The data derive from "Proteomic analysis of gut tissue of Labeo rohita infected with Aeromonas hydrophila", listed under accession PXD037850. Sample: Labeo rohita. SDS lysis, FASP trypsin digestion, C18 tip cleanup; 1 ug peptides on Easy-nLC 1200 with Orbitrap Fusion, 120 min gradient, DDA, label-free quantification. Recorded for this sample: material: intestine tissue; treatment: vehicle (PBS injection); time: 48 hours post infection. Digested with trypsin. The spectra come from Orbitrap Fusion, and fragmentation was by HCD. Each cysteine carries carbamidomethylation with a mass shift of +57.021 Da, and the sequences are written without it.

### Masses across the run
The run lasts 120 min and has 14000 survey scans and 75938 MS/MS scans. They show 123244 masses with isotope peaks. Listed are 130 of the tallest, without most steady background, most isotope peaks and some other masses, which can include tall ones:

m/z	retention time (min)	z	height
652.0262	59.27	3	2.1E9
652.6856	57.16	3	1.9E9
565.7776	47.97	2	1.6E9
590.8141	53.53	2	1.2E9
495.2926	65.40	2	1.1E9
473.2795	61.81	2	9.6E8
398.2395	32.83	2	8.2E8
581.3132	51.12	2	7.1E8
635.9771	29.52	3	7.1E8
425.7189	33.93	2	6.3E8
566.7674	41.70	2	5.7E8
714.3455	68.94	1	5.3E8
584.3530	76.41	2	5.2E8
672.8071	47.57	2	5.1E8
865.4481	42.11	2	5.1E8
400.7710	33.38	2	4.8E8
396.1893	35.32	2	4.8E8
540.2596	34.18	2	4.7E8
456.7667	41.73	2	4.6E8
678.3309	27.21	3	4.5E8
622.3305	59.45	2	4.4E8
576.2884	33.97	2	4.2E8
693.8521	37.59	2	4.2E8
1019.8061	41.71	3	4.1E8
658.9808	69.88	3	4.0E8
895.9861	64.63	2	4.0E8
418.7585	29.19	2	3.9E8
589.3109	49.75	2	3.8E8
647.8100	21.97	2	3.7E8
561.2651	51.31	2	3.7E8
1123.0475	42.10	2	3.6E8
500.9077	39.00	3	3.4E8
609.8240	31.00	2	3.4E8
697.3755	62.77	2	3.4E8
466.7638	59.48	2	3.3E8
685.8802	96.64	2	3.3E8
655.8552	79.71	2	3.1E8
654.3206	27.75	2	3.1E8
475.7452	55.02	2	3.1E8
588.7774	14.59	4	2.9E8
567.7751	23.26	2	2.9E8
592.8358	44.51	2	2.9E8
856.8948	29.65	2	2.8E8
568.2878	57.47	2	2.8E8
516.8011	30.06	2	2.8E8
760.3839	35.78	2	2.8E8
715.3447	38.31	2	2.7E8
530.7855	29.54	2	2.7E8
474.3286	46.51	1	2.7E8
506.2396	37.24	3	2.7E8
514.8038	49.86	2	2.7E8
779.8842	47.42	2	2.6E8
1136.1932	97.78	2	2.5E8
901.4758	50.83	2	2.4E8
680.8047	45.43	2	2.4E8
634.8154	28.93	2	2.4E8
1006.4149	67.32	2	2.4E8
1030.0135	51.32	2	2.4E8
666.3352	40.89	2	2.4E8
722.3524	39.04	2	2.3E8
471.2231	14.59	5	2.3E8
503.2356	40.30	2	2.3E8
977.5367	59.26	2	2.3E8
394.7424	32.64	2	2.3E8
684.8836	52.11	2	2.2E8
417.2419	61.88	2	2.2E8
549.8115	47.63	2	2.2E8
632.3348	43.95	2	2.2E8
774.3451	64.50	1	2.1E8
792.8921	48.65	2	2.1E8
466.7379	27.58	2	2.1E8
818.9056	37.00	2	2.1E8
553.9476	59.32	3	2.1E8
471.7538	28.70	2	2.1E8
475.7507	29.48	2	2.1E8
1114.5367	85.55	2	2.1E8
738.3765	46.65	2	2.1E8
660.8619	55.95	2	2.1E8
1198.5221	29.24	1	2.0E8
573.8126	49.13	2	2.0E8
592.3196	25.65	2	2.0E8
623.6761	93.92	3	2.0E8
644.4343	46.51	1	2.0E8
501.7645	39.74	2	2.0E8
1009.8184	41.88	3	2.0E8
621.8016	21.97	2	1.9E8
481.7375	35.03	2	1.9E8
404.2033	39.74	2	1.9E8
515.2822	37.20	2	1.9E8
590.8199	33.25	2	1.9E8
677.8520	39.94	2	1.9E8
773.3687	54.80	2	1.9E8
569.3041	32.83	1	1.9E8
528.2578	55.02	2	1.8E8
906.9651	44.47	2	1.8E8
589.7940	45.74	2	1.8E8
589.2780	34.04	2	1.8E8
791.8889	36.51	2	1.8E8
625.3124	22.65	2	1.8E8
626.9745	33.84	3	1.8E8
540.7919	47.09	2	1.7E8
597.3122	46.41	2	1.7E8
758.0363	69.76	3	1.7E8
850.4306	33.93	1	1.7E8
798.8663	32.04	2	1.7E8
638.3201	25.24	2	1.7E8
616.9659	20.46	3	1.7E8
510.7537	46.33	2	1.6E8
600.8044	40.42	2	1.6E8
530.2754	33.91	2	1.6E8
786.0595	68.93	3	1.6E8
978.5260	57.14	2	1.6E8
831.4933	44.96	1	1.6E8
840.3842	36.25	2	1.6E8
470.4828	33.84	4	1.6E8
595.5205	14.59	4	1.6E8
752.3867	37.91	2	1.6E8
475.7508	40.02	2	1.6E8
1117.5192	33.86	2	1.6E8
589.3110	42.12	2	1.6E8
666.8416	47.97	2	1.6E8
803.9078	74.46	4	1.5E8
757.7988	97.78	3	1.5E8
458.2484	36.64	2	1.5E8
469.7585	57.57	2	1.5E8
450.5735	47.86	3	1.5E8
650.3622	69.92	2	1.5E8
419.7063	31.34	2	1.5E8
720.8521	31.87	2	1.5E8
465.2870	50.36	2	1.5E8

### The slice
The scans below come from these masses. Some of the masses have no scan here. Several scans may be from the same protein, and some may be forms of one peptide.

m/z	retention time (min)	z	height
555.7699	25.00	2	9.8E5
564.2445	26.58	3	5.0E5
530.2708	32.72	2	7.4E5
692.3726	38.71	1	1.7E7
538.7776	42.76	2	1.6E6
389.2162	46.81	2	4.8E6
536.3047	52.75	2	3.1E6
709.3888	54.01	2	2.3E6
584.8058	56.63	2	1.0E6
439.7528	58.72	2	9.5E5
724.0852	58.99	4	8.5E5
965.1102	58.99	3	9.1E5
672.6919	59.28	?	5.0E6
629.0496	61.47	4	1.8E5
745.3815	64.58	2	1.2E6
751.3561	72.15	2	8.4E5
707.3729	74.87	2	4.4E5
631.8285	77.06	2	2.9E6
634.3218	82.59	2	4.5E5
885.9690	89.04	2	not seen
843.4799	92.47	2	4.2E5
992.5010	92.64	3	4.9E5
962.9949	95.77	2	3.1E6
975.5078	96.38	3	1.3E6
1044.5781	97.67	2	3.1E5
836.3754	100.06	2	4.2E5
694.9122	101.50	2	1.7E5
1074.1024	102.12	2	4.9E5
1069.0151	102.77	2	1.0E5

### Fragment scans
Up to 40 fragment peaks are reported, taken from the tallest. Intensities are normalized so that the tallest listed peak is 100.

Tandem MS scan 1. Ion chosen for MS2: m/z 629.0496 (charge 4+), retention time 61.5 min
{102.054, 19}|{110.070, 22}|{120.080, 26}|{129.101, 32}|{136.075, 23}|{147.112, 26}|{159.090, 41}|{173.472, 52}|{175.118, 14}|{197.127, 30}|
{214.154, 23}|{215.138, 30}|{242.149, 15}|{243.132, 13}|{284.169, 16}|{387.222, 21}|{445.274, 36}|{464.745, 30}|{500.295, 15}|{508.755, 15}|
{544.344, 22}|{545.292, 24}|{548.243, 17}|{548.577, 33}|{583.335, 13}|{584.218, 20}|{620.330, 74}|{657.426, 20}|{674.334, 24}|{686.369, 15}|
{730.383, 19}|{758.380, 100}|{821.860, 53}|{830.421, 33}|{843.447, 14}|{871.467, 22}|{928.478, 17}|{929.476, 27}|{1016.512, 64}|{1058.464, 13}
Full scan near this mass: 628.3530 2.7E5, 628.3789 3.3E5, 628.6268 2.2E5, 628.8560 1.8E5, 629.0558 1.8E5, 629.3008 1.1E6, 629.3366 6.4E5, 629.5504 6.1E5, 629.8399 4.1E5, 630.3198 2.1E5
Annotated peaks: 147.112 y1+; 284.169 y2+; 583.335 y4+; 1058.464 y8+; 821.860 y13++; 548.243 y13+++; 500.295 b4+; 758.380 b6+; 871.467 b7+; 129.101 y1-H2O+; 730.383 a6+; 102.054 immonium E; 110.070 immonium H; 120.080 immonium F; 159.090 immonium W; 548.577 y13+++ iso1
Peptide call: RFPVEEIPDDEKECADWLHK
How sure: high, 90%
Source protein: 1-acyl-sn-glycerol-3-phosphate acyltransferase gamma-like isoform X1 (ROHU_016422, A0A498NKN5)

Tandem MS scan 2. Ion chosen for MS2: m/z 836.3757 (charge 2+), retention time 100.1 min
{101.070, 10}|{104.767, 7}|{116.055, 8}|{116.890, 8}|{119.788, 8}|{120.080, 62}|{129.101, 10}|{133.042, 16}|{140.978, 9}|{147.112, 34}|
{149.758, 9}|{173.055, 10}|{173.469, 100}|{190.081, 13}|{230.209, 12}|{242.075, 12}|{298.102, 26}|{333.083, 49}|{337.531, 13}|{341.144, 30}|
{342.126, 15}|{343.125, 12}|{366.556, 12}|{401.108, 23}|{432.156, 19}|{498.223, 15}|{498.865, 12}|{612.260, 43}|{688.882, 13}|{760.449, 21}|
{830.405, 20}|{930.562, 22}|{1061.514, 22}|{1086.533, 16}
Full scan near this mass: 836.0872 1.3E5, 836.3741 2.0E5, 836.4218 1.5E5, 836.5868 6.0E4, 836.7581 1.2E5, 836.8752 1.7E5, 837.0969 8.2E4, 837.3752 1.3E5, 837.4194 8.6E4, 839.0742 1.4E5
Annotated peaks: no assignments
Peptide call: not identified

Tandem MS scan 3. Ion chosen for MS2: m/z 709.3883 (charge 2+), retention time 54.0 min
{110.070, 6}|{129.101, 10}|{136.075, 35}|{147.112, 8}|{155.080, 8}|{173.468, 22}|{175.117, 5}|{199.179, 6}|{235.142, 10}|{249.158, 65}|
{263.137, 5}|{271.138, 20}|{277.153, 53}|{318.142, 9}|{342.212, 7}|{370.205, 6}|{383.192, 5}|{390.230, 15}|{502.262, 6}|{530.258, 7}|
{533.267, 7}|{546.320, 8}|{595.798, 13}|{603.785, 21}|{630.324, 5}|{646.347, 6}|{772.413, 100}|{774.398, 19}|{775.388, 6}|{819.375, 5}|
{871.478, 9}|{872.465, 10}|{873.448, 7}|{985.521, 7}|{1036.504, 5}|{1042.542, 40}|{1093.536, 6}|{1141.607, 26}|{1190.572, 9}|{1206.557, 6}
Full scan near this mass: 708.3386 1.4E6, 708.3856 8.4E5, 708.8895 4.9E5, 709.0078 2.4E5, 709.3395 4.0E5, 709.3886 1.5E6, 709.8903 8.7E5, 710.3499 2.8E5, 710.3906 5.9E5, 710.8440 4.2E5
Annotated peaks: 147.112 y1+; 390.230 y4+; 546.320 y6+; 772.413 y8+; 871.478 y9+; 985.521 y10+; 1042.542 y11+; 1141.607 y12+; 277.153 b2+; 646.347 b6+; 129.101 y1-H2O+; 530.258 b5-NH3+; 249.158 a2+; 235.142 int YV-CO; 263.137 int YV; 271.138 int VGN; 370.205 int VGNV; 383.192 int VPEG; 136.075 immonium Y
Peptide call: IYVGNVPEGVTAAK
How sure: very high, 99%
Source protein: RNA-binding protein 14 (ROHU_020560, A0A498ND29)

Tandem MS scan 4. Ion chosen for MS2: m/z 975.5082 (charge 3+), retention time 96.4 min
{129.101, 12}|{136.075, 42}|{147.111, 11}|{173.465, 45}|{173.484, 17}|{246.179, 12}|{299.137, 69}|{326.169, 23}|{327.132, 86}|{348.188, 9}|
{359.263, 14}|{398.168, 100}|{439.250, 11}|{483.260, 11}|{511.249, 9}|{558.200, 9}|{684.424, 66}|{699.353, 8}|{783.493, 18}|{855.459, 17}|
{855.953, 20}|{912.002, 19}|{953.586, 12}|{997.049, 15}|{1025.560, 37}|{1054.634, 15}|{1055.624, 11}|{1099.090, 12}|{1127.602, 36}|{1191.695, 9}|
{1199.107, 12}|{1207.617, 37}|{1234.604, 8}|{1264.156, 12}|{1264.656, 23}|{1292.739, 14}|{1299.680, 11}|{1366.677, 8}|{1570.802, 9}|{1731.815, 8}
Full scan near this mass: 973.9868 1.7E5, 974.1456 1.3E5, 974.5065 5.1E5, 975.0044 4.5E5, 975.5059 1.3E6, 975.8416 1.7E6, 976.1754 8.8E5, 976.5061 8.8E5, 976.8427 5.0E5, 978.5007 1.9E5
Annotated peaks: 147.111 y1+; 246.179 y2+; 359.263 y3+; 684.424 y6+; 783.493 y7+; 953.586 y9+; 1054.634 y10+; 1191.695 y11+; 1292.739 y12+; 855.459 y16++; 912.002 y17++; 997.049 y19++; 1025.560 y20++; 1099.090 y21++; 1127.602 y22++; 1207.617 y23++; 1264.156 y24++; 1299.680 y25++; 327.132 b2+; 398.168 b3+; 511.249 b4+; 129.101 y1-H2O+; 1199.107 y23-NH3++; 299.137 a2+; 326.169 int PLD; 348.188 int YAL; 439.250 int PLDL; 136.075 immonium Y; 855.953 y16++ iso1; 1264.656 y24++ iso1
Peptide call: YYALCGFGGILSCGITHTAVVPLDLVK
How sure: very high, 99%
Source protein: Solute carrier family 25 member 3 (ROHU_014610, A0A498NRX4)

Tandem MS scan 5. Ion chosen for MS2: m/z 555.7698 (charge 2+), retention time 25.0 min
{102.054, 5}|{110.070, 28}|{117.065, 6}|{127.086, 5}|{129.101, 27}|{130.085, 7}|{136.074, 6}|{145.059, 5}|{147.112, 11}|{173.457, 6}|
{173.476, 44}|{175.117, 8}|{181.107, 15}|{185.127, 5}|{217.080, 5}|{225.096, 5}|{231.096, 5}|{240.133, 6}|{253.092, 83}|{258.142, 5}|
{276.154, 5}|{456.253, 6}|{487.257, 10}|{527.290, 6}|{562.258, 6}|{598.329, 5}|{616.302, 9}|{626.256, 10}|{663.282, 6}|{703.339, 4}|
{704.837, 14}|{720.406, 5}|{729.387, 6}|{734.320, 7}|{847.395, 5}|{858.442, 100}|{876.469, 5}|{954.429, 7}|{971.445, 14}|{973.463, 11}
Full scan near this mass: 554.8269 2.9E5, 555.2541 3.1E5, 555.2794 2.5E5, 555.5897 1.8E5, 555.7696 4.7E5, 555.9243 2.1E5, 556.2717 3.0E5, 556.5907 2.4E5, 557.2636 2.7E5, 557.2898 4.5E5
Annotated peaks: 175.117 y1+; 456.253 y4+; 527.290 y5+; 598.329 y6+; 858.442 y8+; 973.463 y9+; 253.092 b2+; 734.320 b7-H2O+; 225.096 a2+; 240.133 int AAP; 110.070 immonium H; 136.074 immonium Y
Peptide call: HDPYAAPSPR
How sure: very high, 99%
Source protein: RNA-binding protein 14 (ROHU_020560, A0A498ND29)

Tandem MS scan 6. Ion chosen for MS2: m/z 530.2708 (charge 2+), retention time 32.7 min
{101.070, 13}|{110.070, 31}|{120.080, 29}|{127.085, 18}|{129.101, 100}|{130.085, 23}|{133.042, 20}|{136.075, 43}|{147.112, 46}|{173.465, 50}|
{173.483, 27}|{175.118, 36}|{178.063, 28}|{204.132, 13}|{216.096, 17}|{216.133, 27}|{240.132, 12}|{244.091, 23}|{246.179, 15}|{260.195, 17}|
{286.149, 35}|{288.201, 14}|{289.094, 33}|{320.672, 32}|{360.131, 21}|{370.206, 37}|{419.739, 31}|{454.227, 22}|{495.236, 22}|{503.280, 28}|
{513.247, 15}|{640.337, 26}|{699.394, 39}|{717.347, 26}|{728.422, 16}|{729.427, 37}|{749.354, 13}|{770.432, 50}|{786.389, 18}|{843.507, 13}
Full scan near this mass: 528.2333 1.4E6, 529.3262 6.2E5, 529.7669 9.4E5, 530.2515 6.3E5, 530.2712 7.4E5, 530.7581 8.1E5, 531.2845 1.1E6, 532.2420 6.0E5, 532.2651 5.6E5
Annotated peaks: no assignments
Peptide call: no peptide assigned

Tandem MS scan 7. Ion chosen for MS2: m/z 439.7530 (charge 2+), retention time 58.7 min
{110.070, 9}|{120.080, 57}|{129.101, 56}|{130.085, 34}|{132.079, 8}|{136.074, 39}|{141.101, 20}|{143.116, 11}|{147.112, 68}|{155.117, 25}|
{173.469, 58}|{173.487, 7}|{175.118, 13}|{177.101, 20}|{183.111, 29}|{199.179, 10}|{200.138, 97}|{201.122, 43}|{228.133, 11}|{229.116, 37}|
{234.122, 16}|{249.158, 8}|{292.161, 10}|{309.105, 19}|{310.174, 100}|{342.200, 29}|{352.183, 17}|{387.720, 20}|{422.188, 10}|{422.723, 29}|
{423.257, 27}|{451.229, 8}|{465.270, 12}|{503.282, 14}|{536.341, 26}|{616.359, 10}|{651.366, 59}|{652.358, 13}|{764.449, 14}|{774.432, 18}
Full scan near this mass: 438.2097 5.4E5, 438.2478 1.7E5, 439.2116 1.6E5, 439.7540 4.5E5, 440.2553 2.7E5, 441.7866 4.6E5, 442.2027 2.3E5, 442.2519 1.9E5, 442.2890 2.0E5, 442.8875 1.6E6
Annotated peaks: 147.112 y1+; 310.174 y2+; 423.257 y3+; 536.341 y4+; 651.366 y5+; 764.449 y6+; 228.133 b2+; 129.101 y1-H2O+; 130.085 y1-NH3+; 292.161 y2-H2O+; 200.138 a2+; 201.122 int LD-CO; 229.116 int LD; 342.200 int LDL; 136.074 immonium Y
Peptide call: NLDLLYK
How sure: very high, 99%
Source protein: Dynein light intermediate chain (ROHU_010072, A0A498LWA9)

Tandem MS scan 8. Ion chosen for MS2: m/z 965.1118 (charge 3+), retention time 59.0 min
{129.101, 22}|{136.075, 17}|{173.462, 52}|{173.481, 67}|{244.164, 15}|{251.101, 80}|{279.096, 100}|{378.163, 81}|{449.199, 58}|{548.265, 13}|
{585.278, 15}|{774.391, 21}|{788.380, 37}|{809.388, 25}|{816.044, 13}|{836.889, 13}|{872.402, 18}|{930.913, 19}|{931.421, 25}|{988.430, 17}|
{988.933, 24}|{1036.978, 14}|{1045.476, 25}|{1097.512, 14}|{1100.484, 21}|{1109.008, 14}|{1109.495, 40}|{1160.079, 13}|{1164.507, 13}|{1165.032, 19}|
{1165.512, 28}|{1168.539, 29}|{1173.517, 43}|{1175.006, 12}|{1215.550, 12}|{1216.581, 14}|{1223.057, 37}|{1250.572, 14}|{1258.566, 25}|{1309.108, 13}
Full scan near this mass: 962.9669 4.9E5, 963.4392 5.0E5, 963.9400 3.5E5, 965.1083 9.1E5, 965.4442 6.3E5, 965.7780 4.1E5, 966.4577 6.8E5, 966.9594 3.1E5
Annotated peaks: 774.391 y7+; 1097.512 y10+; 1168.539 y11+; 930.913 y17++; 988.430 y18++; 1109.008 y20++; 1173.517 y21++; 1223.057 y22++; 1258.566 y23++; 872.402 y24+++; 279.096 b2+; 378.163 b3+; 449.199 b4+; 548.265 b5+; 129.101 y1-H2O+; 1100.484 y20-NH3++; 1164.507 y21-H2O++; 251.101 a2+; 136.075 immonium Y; 931.421 y17++ iso1; 988.933 y18++ iso1
Peptide call: DYVAVEQLDGDNKYDAGEHGLQEAEK
How sure: high, 90%
Source protein: Ubiquitin carboxyl-terminal hydrolase 7 (ROHU_005699, A0A498NBJ7)

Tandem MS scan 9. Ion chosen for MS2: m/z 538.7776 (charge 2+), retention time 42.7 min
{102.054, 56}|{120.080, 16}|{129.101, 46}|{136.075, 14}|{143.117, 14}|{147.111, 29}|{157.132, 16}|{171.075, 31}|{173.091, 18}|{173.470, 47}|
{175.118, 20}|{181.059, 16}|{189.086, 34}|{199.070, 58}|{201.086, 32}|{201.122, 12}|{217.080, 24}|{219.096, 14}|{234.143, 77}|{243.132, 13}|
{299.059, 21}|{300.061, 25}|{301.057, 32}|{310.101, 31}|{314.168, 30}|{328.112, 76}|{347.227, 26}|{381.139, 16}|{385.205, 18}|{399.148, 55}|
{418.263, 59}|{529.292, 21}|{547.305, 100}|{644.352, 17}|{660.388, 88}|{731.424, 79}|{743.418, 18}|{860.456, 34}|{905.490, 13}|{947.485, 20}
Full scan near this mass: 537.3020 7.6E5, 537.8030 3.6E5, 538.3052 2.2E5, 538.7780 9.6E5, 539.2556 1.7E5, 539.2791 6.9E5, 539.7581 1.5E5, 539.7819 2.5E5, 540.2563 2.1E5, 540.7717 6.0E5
Annotated peaks: 147.111 y1+; 234.143 y2+; 347.227 y3+; 418.263 y4+; 547.305 y5+; 660.388 y6+; 731.424 y7+; 217.080 b2+; 129.101 y1-H2O+; 529.292 y5-H2O+; 199.070 b2-H2O+; 328.112 b3-H2O+; 399.148 b4-H2O+; 102.054 a1+; 189.086 a2+; 173.091 int EA-CO; 201.086 int EA; 201.122 int IS; 243.132 int LE; 314.168 int EAL; 385.205 int ALEA
Peptide call: ESEALEAISK
How sure: very high, 99%
Source protein: RNA-binding protein 14 (ROHU_020560, A0A498ND29)

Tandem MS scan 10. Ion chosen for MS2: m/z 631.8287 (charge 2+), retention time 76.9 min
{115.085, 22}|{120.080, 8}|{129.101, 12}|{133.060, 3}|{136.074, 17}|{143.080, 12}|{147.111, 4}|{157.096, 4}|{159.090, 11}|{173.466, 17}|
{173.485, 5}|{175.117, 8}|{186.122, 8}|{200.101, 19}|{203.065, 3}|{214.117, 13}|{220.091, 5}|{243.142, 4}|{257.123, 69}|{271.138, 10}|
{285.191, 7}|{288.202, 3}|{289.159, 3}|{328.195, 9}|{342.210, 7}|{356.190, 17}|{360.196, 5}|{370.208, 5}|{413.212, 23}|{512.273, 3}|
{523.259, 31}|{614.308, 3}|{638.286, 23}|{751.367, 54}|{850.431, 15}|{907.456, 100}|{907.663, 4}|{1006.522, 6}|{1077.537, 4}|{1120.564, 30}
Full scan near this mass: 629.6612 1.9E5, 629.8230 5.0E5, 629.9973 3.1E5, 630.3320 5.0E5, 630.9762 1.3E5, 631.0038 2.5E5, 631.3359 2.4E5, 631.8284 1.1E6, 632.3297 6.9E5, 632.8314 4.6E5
Annotated peaks: no assignments
Peptide call: not identified

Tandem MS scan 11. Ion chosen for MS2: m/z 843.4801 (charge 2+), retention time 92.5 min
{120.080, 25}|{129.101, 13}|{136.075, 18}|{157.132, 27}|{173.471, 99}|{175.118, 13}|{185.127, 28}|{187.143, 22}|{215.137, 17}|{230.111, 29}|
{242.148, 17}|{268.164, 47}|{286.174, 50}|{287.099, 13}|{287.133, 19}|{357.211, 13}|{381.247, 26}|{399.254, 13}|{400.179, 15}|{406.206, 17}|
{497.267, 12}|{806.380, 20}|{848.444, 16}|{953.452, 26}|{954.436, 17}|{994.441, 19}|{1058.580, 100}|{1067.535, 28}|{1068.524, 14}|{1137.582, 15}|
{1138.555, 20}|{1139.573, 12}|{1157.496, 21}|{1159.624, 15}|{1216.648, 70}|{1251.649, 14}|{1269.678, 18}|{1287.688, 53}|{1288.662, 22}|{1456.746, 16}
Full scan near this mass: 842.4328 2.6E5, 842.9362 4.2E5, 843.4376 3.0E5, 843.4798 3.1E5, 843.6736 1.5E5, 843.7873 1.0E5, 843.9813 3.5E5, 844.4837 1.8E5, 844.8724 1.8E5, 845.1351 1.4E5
Annotated peaks: 406.206 y3+; 848.444 y7+; 1058.580 y9+; 1159.624 y10+; 1216.648 y11+; 1287.688 y12+; 185.127 b2+; 286.174 b3+; 399.254 b4+; 129.101 y1-H2O+; 1269.678 y12-H2O+; 268.164 b3-H2O+; 381.247 b4-H2O+; 157.132 a2+; 187.143 int IT-CO; 215.137 int IT; 230.111 int AGT; 242.148 int IAG
Peptide call: AITIAGTPLSIIECVK
How sure: very high, 99%
Source protein: Poly(RC)-binding 2 (ROHU_013743, A0A498LAX0)

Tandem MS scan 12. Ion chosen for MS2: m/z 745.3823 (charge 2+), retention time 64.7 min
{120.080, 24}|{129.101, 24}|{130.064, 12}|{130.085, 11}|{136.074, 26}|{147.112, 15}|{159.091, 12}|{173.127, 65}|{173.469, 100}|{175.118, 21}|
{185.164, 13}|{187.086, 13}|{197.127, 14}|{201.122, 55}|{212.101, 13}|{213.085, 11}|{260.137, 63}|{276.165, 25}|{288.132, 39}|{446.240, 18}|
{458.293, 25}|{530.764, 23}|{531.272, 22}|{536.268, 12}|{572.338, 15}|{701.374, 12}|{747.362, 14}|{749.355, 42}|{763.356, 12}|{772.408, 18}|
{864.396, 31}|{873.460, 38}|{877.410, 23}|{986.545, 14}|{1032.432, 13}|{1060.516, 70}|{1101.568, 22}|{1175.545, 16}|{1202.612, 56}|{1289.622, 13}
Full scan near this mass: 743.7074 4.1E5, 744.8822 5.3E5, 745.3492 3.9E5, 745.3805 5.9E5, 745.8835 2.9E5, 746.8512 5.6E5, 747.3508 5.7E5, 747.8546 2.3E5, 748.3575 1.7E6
Annotated peaks: 147.112 y1+; 458.293 y4+; 572.338 y5+; 701.374 y6+; 772.408 y7+; 873.460 y8+; 986.545 y9+; 1101.568 y10+; 1202.612 y11+; 288.132 b2+; 129.101 y1-H2O+; 130.085 y1-NH3+; 260.137 a2+; 159.091 immonium W
Peptide call: TWTDLTAENPTIK
How sure: very high, 99%
Source protein: Ectonucleoside triphosphate diphosphohydrolase 8 (ROHU_013242, A0A498L617)
Likely co-fragmented peptide: TVLDPVTGDLSDTR, 2+, precursor 744.88. Ions: 175.118 y1+; 201.122 b2+; 276.165 y2+; 763.356 y7+; 864.396 y8+; 1060.516 y10+; 1175.545 y11+

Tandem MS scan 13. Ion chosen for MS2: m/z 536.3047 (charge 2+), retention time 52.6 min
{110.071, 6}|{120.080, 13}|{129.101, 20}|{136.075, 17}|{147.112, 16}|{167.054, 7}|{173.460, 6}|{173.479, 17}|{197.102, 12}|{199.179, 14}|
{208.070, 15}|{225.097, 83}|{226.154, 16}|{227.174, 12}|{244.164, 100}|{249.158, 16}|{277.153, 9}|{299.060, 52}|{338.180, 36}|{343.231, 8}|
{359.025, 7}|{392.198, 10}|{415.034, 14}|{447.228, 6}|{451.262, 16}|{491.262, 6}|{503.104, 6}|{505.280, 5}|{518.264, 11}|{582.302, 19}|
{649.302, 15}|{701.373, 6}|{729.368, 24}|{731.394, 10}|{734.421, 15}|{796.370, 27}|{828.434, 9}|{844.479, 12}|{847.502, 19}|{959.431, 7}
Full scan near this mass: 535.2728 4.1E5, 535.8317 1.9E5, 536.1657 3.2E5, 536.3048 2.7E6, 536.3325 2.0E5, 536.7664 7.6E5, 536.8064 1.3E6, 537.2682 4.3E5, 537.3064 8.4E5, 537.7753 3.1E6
Annotated peaks: no assignments
Peptide call: no peptide assigned

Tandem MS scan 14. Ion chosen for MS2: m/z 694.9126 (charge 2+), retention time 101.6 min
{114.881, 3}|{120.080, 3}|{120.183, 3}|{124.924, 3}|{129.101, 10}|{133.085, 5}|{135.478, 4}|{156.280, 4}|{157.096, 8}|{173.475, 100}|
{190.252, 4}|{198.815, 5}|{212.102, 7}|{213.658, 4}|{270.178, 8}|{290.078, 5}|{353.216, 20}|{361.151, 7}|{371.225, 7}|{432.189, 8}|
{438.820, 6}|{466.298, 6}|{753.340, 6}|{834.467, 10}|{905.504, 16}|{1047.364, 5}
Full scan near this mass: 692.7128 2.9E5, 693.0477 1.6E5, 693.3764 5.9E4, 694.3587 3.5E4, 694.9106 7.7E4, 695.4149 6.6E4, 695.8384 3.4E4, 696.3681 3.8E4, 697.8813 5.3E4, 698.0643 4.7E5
Annotated peaks: 834.467 y8+; 905.504 y9+; 157.096 b1+; 270.178 b2+; 371.225 b3+; 353.216 b3-H2O+; 466.298 b4-H2O+; 129.101 a1+; 120.080 immonium F
Peptide call: [Carbamyl]-IITLAGPTTAIFK
How sure: low, 40%
Source protein: Poly(RC)-binding 2 (ROHU_013743, A0A498LAX0), if the peptide is right

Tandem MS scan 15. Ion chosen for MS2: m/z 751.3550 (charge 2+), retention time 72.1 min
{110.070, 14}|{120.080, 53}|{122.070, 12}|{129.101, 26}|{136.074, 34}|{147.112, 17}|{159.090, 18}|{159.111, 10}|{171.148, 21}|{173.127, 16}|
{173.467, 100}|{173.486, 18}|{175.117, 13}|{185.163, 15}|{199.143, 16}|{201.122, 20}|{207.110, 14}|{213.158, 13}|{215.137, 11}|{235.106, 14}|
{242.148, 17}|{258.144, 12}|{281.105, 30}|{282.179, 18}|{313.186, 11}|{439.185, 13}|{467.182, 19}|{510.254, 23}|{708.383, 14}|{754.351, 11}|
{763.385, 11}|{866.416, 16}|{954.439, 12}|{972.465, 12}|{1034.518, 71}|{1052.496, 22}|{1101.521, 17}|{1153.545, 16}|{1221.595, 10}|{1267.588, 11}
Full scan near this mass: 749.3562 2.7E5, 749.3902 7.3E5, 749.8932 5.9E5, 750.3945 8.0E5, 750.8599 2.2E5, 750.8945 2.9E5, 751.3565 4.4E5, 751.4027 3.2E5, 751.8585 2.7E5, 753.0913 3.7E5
Annotated peaks: 147.112 y1+; 510.254 y4+; 866.416 y7+; 1052.496 y8+; 1153.545 y9+; 1267.588 y10+; 235.106 b2+; 129.101 y1-H2O+; 258.144 y2-H2O+; 207.110 a2+; 120.080 immonium F; 159.090 immonium W
Peptide call: FSNTWDQISFEK
How sure: very high, 99%
Source protein: Ectonucleoside triphosphate diphosphohydrolase 8 (ROHU_013242, A0A498L617)

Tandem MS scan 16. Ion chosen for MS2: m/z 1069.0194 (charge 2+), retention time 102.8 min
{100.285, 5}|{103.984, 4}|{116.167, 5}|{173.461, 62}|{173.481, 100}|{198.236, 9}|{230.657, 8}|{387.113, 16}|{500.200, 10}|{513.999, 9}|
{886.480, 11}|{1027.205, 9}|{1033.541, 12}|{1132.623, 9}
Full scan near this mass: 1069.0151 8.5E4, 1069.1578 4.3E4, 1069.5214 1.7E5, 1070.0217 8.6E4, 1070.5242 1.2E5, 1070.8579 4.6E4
Annotated peaks: 886.480 y8+; 1033.541 y9+; 1132.623 y10+; 387.113 b4+; 500.200 b5+
Peptide call: [Acetyl]-GDDGIDYNIVFPEALISEK
How sure: high, 90%
Source protein: Transmembrane protein 53 (H4Q32_004228, A0ABQ8N0M6)

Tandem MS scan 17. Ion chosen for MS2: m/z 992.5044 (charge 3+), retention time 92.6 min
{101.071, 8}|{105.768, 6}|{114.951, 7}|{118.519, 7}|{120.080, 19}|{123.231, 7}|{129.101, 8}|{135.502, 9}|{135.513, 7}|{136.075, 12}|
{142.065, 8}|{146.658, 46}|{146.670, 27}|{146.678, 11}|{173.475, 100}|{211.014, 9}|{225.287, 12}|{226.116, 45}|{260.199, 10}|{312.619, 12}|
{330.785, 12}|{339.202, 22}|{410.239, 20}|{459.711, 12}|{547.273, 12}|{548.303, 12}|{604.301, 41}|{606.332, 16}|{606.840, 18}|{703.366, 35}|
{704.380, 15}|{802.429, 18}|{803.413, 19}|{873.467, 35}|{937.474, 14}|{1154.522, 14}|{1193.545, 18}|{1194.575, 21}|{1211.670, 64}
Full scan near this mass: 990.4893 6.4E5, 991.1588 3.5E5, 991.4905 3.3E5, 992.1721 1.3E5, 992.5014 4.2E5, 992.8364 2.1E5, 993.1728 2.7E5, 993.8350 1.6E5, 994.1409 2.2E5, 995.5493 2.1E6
Annotated peaks: 547.273 y6+; 604.301 y7+; 703.366 y8+; 802.429 y9+; 873.467 y10+; 1211.670 y13+; 606.332 y13++; 129.101 y1-H2O+; 101.071 immonium Q; 120.080 immonium F
Peptide call: LQDAFSSIGQSCNLELPQIAVVGGQSAGK via the M+1 peak
How sure: low, 60%
Source protein: dynamin GTPase (H4Q32_030591, A0ABQ8N1I2), if the peptide is right

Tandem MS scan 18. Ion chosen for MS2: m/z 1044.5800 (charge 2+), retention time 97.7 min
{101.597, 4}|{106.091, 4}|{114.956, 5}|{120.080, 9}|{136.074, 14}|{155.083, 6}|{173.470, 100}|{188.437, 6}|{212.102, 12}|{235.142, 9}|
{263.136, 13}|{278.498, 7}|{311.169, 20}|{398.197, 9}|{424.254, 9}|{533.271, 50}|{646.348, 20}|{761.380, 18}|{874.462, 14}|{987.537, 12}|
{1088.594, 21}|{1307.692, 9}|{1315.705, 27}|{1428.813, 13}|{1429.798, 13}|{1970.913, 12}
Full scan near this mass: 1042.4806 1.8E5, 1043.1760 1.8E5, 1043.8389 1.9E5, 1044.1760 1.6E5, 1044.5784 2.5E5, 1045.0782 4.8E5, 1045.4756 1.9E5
Annotated peaks: 533.271 y5+; 646.348 y6+; 761.380 y7+; 874.462 y8+; 987.537 y9+; 1088.594 y10+; 1315.705 y12+; 1428.813 y13+; 263.136 b2+; 235.142 a2+; 212.102 int PN; 311.169 int PNV; 398.197 int SPNV; 424.254 int PNVL; 136.074 immonium Y
Peptide call: VYSPNVLNLTLIDLPGMTK
How sure: very high, 99%
Source protein: dynamin GTPase (H4Q32_030591, A0ABQ8N1I2)

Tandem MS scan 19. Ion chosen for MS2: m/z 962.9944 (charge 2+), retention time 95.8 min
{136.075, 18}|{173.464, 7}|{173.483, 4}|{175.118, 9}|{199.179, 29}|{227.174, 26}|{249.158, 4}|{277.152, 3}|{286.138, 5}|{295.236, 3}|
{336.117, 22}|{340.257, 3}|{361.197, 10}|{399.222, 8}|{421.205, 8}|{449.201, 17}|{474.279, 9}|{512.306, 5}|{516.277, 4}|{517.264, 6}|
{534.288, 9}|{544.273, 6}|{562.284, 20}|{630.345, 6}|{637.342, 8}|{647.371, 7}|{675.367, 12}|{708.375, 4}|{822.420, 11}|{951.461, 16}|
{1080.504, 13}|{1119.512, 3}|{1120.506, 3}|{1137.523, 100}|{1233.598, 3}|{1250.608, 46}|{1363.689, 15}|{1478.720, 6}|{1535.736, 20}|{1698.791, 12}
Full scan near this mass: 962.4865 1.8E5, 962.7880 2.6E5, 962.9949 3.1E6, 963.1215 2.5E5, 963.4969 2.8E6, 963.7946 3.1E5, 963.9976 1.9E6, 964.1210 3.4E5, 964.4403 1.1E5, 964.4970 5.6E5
Annotated peaks: 175.118 y1+; 361.197 y2+; 474.279 y3+; 637.342 y4+; 708.375 y5+; 822.420 y6+; 951.461 y7+; 1080.504 y8+; 1137.523 y9+; 1250.608 y10+; 1363.689 y11+; 1478.720 y12+; 1535.736 y13+; 1698.791 y14+; 227.174 b2+; 562.284 b5+; 675.367 b6+; 1119.512 y9-H2O+; 1120.506 y9-NH3+; 544.273 b5-H2O+; 199.179 a2+; 534.288 a5+; 647.371 a6+; 249.158 int LY-CO; 277.152 int LY; 286.138 int GDL; 336.117 int YGD; 399.222 int GDLL; 449.201 int LYGD; 136.075 immonium Y
Peptide call: ILYGDLLGEENAYLWR
How sure: very high, 99%
Source protein: Solute carrier family 25 member 3 (ROHU_014610, A0A498NRX4)

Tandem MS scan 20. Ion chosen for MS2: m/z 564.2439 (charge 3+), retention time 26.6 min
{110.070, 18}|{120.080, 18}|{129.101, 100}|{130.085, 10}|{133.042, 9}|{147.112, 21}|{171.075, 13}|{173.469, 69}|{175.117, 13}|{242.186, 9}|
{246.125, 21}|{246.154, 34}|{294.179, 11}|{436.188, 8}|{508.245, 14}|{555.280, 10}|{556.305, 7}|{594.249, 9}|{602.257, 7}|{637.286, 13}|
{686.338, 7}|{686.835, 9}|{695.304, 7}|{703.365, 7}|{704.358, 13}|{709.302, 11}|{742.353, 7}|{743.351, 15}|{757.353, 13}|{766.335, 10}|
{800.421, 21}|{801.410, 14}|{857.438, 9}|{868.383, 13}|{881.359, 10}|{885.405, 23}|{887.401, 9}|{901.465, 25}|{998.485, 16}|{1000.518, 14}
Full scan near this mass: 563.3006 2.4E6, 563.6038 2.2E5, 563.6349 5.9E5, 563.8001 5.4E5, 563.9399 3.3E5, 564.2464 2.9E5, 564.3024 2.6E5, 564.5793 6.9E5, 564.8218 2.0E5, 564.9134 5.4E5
Annotated peaks: 147.112 y1+; 436.188 y3+; 594.249 y5+; 695.304 y6+; 602.257 y10++; 709.302 y12++; 129.101 y1-H2O+; 130.085 y1-NH3+; 133.042 a1+; 246.125 a2+; 110.070 immonium H
Peptide call: CLDVHQDQTSACEK
How sure: high, 90%
Source protein: Cytochrome c oxidase assembly factor 6-like protein (H4Q32_021918, A0ABQ8MRW7)

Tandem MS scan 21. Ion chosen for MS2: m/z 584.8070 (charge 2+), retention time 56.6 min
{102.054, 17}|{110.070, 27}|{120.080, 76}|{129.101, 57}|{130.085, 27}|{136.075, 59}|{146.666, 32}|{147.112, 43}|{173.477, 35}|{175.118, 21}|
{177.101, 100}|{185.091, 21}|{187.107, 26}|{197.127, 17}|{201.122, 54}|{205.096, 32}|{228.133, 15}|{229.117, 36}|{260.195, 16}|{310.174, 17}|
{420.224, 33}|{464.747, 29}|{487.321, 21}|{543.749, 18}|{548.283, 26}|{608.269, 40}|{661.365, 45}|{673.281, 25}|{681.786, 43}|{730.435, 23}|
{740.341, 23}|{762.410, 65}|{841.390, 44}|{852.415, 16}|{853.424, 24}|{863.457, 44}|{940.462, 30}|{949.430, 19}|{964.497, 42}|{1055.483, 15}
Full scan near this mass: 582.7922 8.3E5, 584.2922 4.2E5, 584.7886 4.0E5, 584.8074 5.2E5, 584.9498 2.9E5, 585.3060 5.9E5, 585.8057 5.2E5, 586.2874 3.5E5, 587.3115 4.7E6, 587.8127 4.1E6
Annotated peaks: 147.112 y1+; 260.195 y2+; 420.224 y3+; 548.283 y4+; 661.365 y5+; 762.410 y6+; 863.457 y7+; 964.497 y8+; 205.096 b2+; 129.101 y1-H2O+; 130.085 y1-NH3+; 177.101 a2+; 120.080 immonium F
Peptide call: GFTTTLQCLK
How sure: very high, 99%
Source protein: 1-acyl-sn-glycerol-3-phosphate acyltransferase gamma-like isoform X1 (ROHU_016422, A0A498NKN5)

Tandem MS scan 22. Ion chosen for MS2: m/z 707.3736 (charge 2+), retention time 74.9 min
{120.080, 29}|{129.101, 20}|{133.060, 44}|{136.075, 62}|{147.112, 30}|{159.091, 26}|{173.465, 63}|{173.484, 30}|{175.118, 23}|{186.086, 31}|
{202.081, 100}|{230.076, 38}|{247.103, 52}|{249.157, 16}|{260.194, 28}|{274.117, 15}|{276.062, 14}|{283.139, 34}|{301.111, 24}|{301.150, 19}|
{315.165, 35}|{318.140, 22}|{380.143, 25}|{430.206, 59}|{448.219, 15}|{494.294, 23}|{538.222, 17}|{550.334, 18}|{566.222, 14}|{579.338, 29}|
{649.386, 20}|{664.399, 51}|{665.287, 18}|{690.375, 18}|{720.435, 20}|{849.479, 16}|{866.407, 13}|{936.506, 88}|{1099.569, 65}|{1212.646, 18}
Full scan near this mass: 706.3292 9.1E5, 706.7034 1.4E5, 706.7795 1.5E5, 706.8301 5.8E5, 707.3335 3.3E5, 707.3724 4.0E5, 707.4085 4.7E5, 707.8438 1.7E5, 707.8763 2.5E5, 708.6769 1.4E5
Annotated peaks: 175.118 y1+; 550.334 y4+; 720.435 y6+; 849.479 y7+; 936.506 y8+; 1099.569 y9+; 1212.646 y10+; 202.081 b2+; 315.165 b3+; 136.075 immonium Y
Peptide call: SNLYSEAVYLVR
How sure: very high, 99%
Source protein: Nuclear cap-binding protein subunit 1 (H4Q32_021123, A0ABQ8M5D9)
Likely co-fragmented peptide: YTDWVQSTIANN, 2+, precursor 706.33. Ions: 133.060 y1+; 247.103 y2+; 318.140 y3+; 380.143 b3+; 566.222 b4+; 665.287 b5+

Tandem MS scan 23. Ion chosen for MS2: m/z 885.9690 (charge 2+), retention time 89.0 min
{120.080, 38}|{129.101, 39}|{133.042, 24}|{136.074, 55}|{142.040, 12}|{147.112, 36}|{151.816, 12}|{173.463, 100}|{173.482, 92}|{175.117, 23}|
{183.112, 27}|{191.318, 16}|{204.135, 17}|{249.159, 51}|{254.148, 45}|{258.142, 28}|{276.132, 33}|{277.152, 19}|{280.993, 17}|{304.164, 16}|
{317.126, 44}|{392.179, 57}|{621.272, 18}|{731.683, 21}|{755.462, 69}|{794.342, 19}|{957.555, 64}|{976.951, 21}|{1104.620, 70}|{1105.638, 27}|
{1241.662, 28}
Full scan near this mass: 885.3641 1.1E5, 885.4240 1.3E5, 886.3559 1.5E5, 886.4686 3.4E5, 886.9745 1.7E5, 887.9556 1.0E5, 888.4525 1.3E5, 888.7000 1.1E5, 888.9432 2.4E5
Annotated peaks: 147.112 y1+; 755.462 y7+; 957.555 y9+; 1104.620 y10+; 277.152 b2+; 392.179 b3+; 129.101 y1-H2O+; 258.142 y2-H2O+; 249.159 a2+; 276.132 int FQ; 120.080 immonium F; 136.074 immonium Y
Peptide call: IYDFQFTTPALVVEK
How sure: high, 90%
Source protein: Dynein light intermediate chain (ROHU_010072, A0A498LWA9)

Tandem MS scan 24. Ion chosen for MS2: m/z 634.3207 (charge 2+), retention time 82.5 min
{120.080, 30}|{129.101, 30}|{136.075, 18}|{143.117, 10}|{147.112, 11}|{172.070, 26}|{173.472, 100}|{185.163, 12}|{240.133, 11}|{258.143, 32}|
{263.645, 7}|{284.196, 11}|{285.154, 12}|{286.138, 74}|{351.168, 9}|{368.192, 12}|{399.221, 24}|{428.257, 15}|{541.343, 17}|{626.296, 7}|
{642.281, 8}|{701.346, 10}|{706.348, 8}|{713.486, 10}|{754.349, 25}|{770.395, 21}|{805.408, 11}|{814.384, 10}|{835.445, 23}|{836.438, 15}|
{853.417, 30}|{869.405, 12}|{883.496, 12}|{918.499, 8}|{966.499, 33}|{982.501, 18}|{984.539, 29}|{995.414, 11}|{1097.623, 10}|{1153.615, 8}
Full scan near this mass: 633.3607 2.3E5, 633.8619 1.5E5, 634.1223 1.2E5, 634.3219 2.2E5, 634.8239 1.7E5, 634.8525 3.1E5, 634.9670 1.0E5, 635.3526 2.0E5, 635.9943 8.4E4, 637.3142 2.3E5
Annotated peaks: 147.112 y1+; 642.281 y5+; 869.405 y7+; 982.501 y8+; 286.138 b3+; 399.221 b4+; 129.101 y1-H2O+; 706.348 y6-CH4SO+; 918.499 y8-CH4SO+; 258.143 a3+; 120.080 immonium F
Peptide call: [Acetyl]-SGVLVQNM[Oxidation]SFK
How sure: high, 90%
Source protein: Galectin (ROHU_005675, A0A498N1I5)

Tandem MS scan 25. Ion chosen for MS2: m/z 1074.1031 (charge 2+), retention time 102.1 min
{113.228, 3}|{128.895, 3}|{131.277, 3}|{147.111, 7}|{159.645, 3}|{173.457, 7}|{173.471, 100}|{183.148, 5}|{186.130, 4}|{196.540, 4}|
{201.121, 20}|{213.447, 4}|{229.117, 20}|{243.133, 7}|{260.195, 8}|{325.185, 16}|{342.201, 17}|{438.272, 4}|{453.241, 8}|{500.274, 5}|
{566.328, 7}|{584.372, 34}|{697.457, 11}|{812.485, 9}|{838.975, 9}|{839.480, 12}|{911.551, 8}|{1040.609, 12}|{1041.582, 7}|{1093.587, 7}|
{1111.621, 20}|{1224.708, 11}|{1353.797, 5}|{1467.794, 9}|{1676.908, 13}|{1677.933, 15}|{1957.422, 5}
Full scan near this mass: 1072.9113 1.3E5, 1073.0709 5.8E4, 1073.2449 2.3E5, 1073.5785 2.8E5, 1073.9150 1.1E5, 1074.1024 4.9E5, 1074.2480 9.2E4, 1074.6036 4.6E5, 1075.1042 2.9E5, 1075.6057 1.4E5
Annotated peaks: 147.111 y1+; 260.195 y2+; 584.372 y5+; 697.457 y6+; 812.485 y7+; 911.551 y8+; 1040.609 y9+; 1111.621 y10+; 1224.708 y11+; 838.975 y15++; 229.117 b2+; 342.201 b3+; 201.121 a2+; 243.133 int LE; 325.185 int PLN; 453.241 int PLNQ; 566.328 int PLNQL; 839.480 y15++ iso1
Peptide call: DILEPLNQLAEVDIPNILK
How sure: moderate, 80%
Alternatives: EILDPLNQLAEVDIPNILK [very low, 15%]
Source protein: Rho GTPase-activating protein 17 (ROHU_025296, A0A498MKX8), if the peptide is right

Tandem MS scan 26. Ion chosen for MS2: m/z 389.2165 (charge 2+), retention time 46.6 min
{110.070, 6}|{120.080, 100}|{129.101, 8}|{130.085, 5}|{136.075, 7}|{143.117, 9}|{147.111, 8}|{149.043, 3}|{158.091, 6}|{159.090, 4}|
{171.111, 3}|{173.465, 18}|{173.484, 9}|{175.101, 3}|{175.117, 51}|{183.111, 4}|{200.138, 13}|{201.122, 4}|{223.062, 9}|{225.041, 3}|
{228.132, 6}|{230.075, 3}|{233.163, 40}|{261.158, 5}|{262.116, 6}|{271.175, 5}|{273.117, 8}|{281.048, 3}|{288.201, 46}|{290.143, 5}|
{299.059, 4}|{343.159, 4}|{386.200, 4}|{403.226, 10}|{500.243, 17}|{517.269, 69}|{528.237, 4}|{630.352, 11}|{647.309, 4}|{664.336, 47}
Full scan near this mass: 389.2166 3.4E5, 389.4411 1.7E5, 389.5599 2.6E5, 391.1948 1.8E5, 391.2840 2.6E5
Annotated peaks: 147.111 y1+; 664.336 y6+; 261.158 b2+; 517.269 b5+; 129.101 y1-H2O+; 130.085 y1-NH3+; 647.309 y6-NH3+; 500.243 b5-NH3+; 233.163 a2+; 120.080 immonium F
Peptide call: LFQGANK
How sure: high, 85%
Source protein: GRB10-interacting GYF protein 2 (H4Q32_004498, A0ABQ8MYI0)

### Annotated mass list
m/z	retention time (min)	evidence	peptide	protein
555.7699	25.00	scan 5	HDPYAAPSPR	RNA-binding protein 14 (A0A498ND29)
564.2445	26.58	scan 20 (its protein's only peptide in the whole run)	CLDVHQDQTSACEK	Cytochrome c oxidase assembly factor 6-like protein (A0ABQ8MRW7) (rests on one peptide)
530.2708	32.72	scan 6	unlabelled	-
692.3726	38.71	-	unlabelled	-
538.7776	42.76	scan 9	ESEALEAISK	RNA-binding protein 14 (A0A498ND29)
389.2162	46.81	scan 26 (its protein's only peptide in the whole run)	LFQGANK	GRB10-interacting GYF protein 2 (A0ABQ8MYI0) (rests on one peptide)
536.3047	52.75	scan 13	unlabelled	-
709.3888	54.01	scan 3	IYVGNVPEGVTAAK	RNA-binding protein 14 (A0A498ND29)
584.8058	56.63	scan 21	GFTTTLQCLK	1-acyl-sn-glycerol-3-phosphate acyltransferase gamma-like isoform X1 (A0A498NKN5)
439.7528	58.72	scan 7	NLDLLYK	Dynein light intermediate chain (A0A498LWA9)
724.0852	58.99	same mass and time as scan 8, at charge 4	DYVAVEQLDGDNKYDAGEHGLQEAEK	Ubiquitin carboxyl-terminal hydrolase 7 (A0A498NBJ7)
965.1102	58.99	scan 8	DYVAVEQLDGDNKYDAGEHGLQEAEK	Ubiquitin carboxyl-terminal hydrolase 7 (A0A498NBJ7)
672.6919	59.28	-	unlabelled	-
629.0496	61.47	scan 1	RFPVEEIPDDEKECADWLHK	1-acyl-sn-glycerol-3-phosphate acyltransferase gamma-like isoform X1 (A0A498NKN5)
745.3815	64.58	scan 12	TWTDLTAENPTIK	Ectonucleoside triphosphate diphosphohydrolase 8 (A0A498L617)
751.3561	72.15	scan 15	FSNTWDQISFEK	Ectonucleoside triphosphate diphosphohydrolase 8 (A0A498L617)
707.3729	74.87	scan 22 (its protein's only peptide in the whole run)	SNLYSEAVYLVR	Nuclear cap-binding protein subunit 1 (A0ABQ8M5D9) (rests on one peptide)
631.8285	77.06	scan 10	unlabelled	-
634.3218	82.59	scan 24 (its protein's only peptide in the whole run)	[Acetyl]-SGVLVQNM[Oxidation]SFK	Galectin (A0A498N1I5) (rests on one peptide)
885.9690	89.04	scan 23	IYDFQFTTPALVVEK	Dynein light intermediate chain (A0A498LWA9)
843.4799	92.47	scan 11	AITIAGTPLSIIECVK	Poly(RC)-binding 2 (A0A498LAX0)
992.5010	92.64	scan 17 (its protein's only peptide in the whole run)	LQDAFSSIGQSCNLELPQIAVVGGQSAGK via the M+1 peak (uncertain)	dynamin GTPase (A0ABQ8N1I2), if the peptide is right (rests on one peptide)
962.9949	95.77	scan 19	ILYGDLLGEENAYLWR	Solute carrier family 25 member 3 (A0A498NRX4)
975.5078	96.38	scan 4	YYALCGFGGILSCGITHTAVVPLDLVK	Solute carrier family 25 member 3 (A0A498NRX4)
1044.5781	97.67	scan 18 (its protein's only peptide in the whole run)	VYSPNVLNLTLIDLPGMTK	dynamin GTPase (A0ABQ8N1I2) (rests on one peptide)
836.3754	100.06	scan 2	unlabelled	-
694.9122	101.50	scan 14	[Carbamyl]-IITLAGPTTAIFK (only a guess)	Poly(RC)-binding 2 (A0A498LAX0), if the peptide is right
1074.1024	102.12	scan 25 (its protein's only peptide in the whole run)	DILEPLNQLAEVDIPNILK (uncertain)	Rho GTPase-activating protein 17 (A0A498MKX8), if the peptide is right (rests on one peptide)
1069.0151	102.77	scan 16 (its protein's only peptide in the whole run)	[Acetyl]-GDDGIDYNIVFPEALISEK	Transmembrane protein 53 (A0ABQ8N0M6) (rests on one peptide)

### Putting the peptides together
- Scans 1 and 21: 2 peptides of 1-acyl-sn-glycerol-3-phosphate acyltransferase gamma-like isoform X1 (ROHU_016422, A0A498NKN5). These scans cover residues 22-31 and 69-88 of its 189 residues.
- Scans 3, 5 and 9: 3 peptides of RNA-binding protein 14 (ROHU_020560, A0A498ND29). These scans cover residues 80-93, 121-130 and 219-228 of its 331 residues.
- Scans 4 and 19: 2 peptides of Solute carrier family 25 member 3 (ROHU_014610, A0A498NRX4). These scans cover residues 101-127 and 183-198 of its 399 residues.
- Scans 7 and 23: 2 peptides of Dynein light intermediate chain (ROHU_010072, A0A498LWA9). These scans cover residues 274-280 and 286-300 of its 684 residues.
- Scans 12 and 15: 2 peptides of Ectonucleoside triphosphate diphosphohydrolase 8 (ROHU_013242, A0A498L617). These scans cover residues 400-412 and 436-447 of its 512 residues.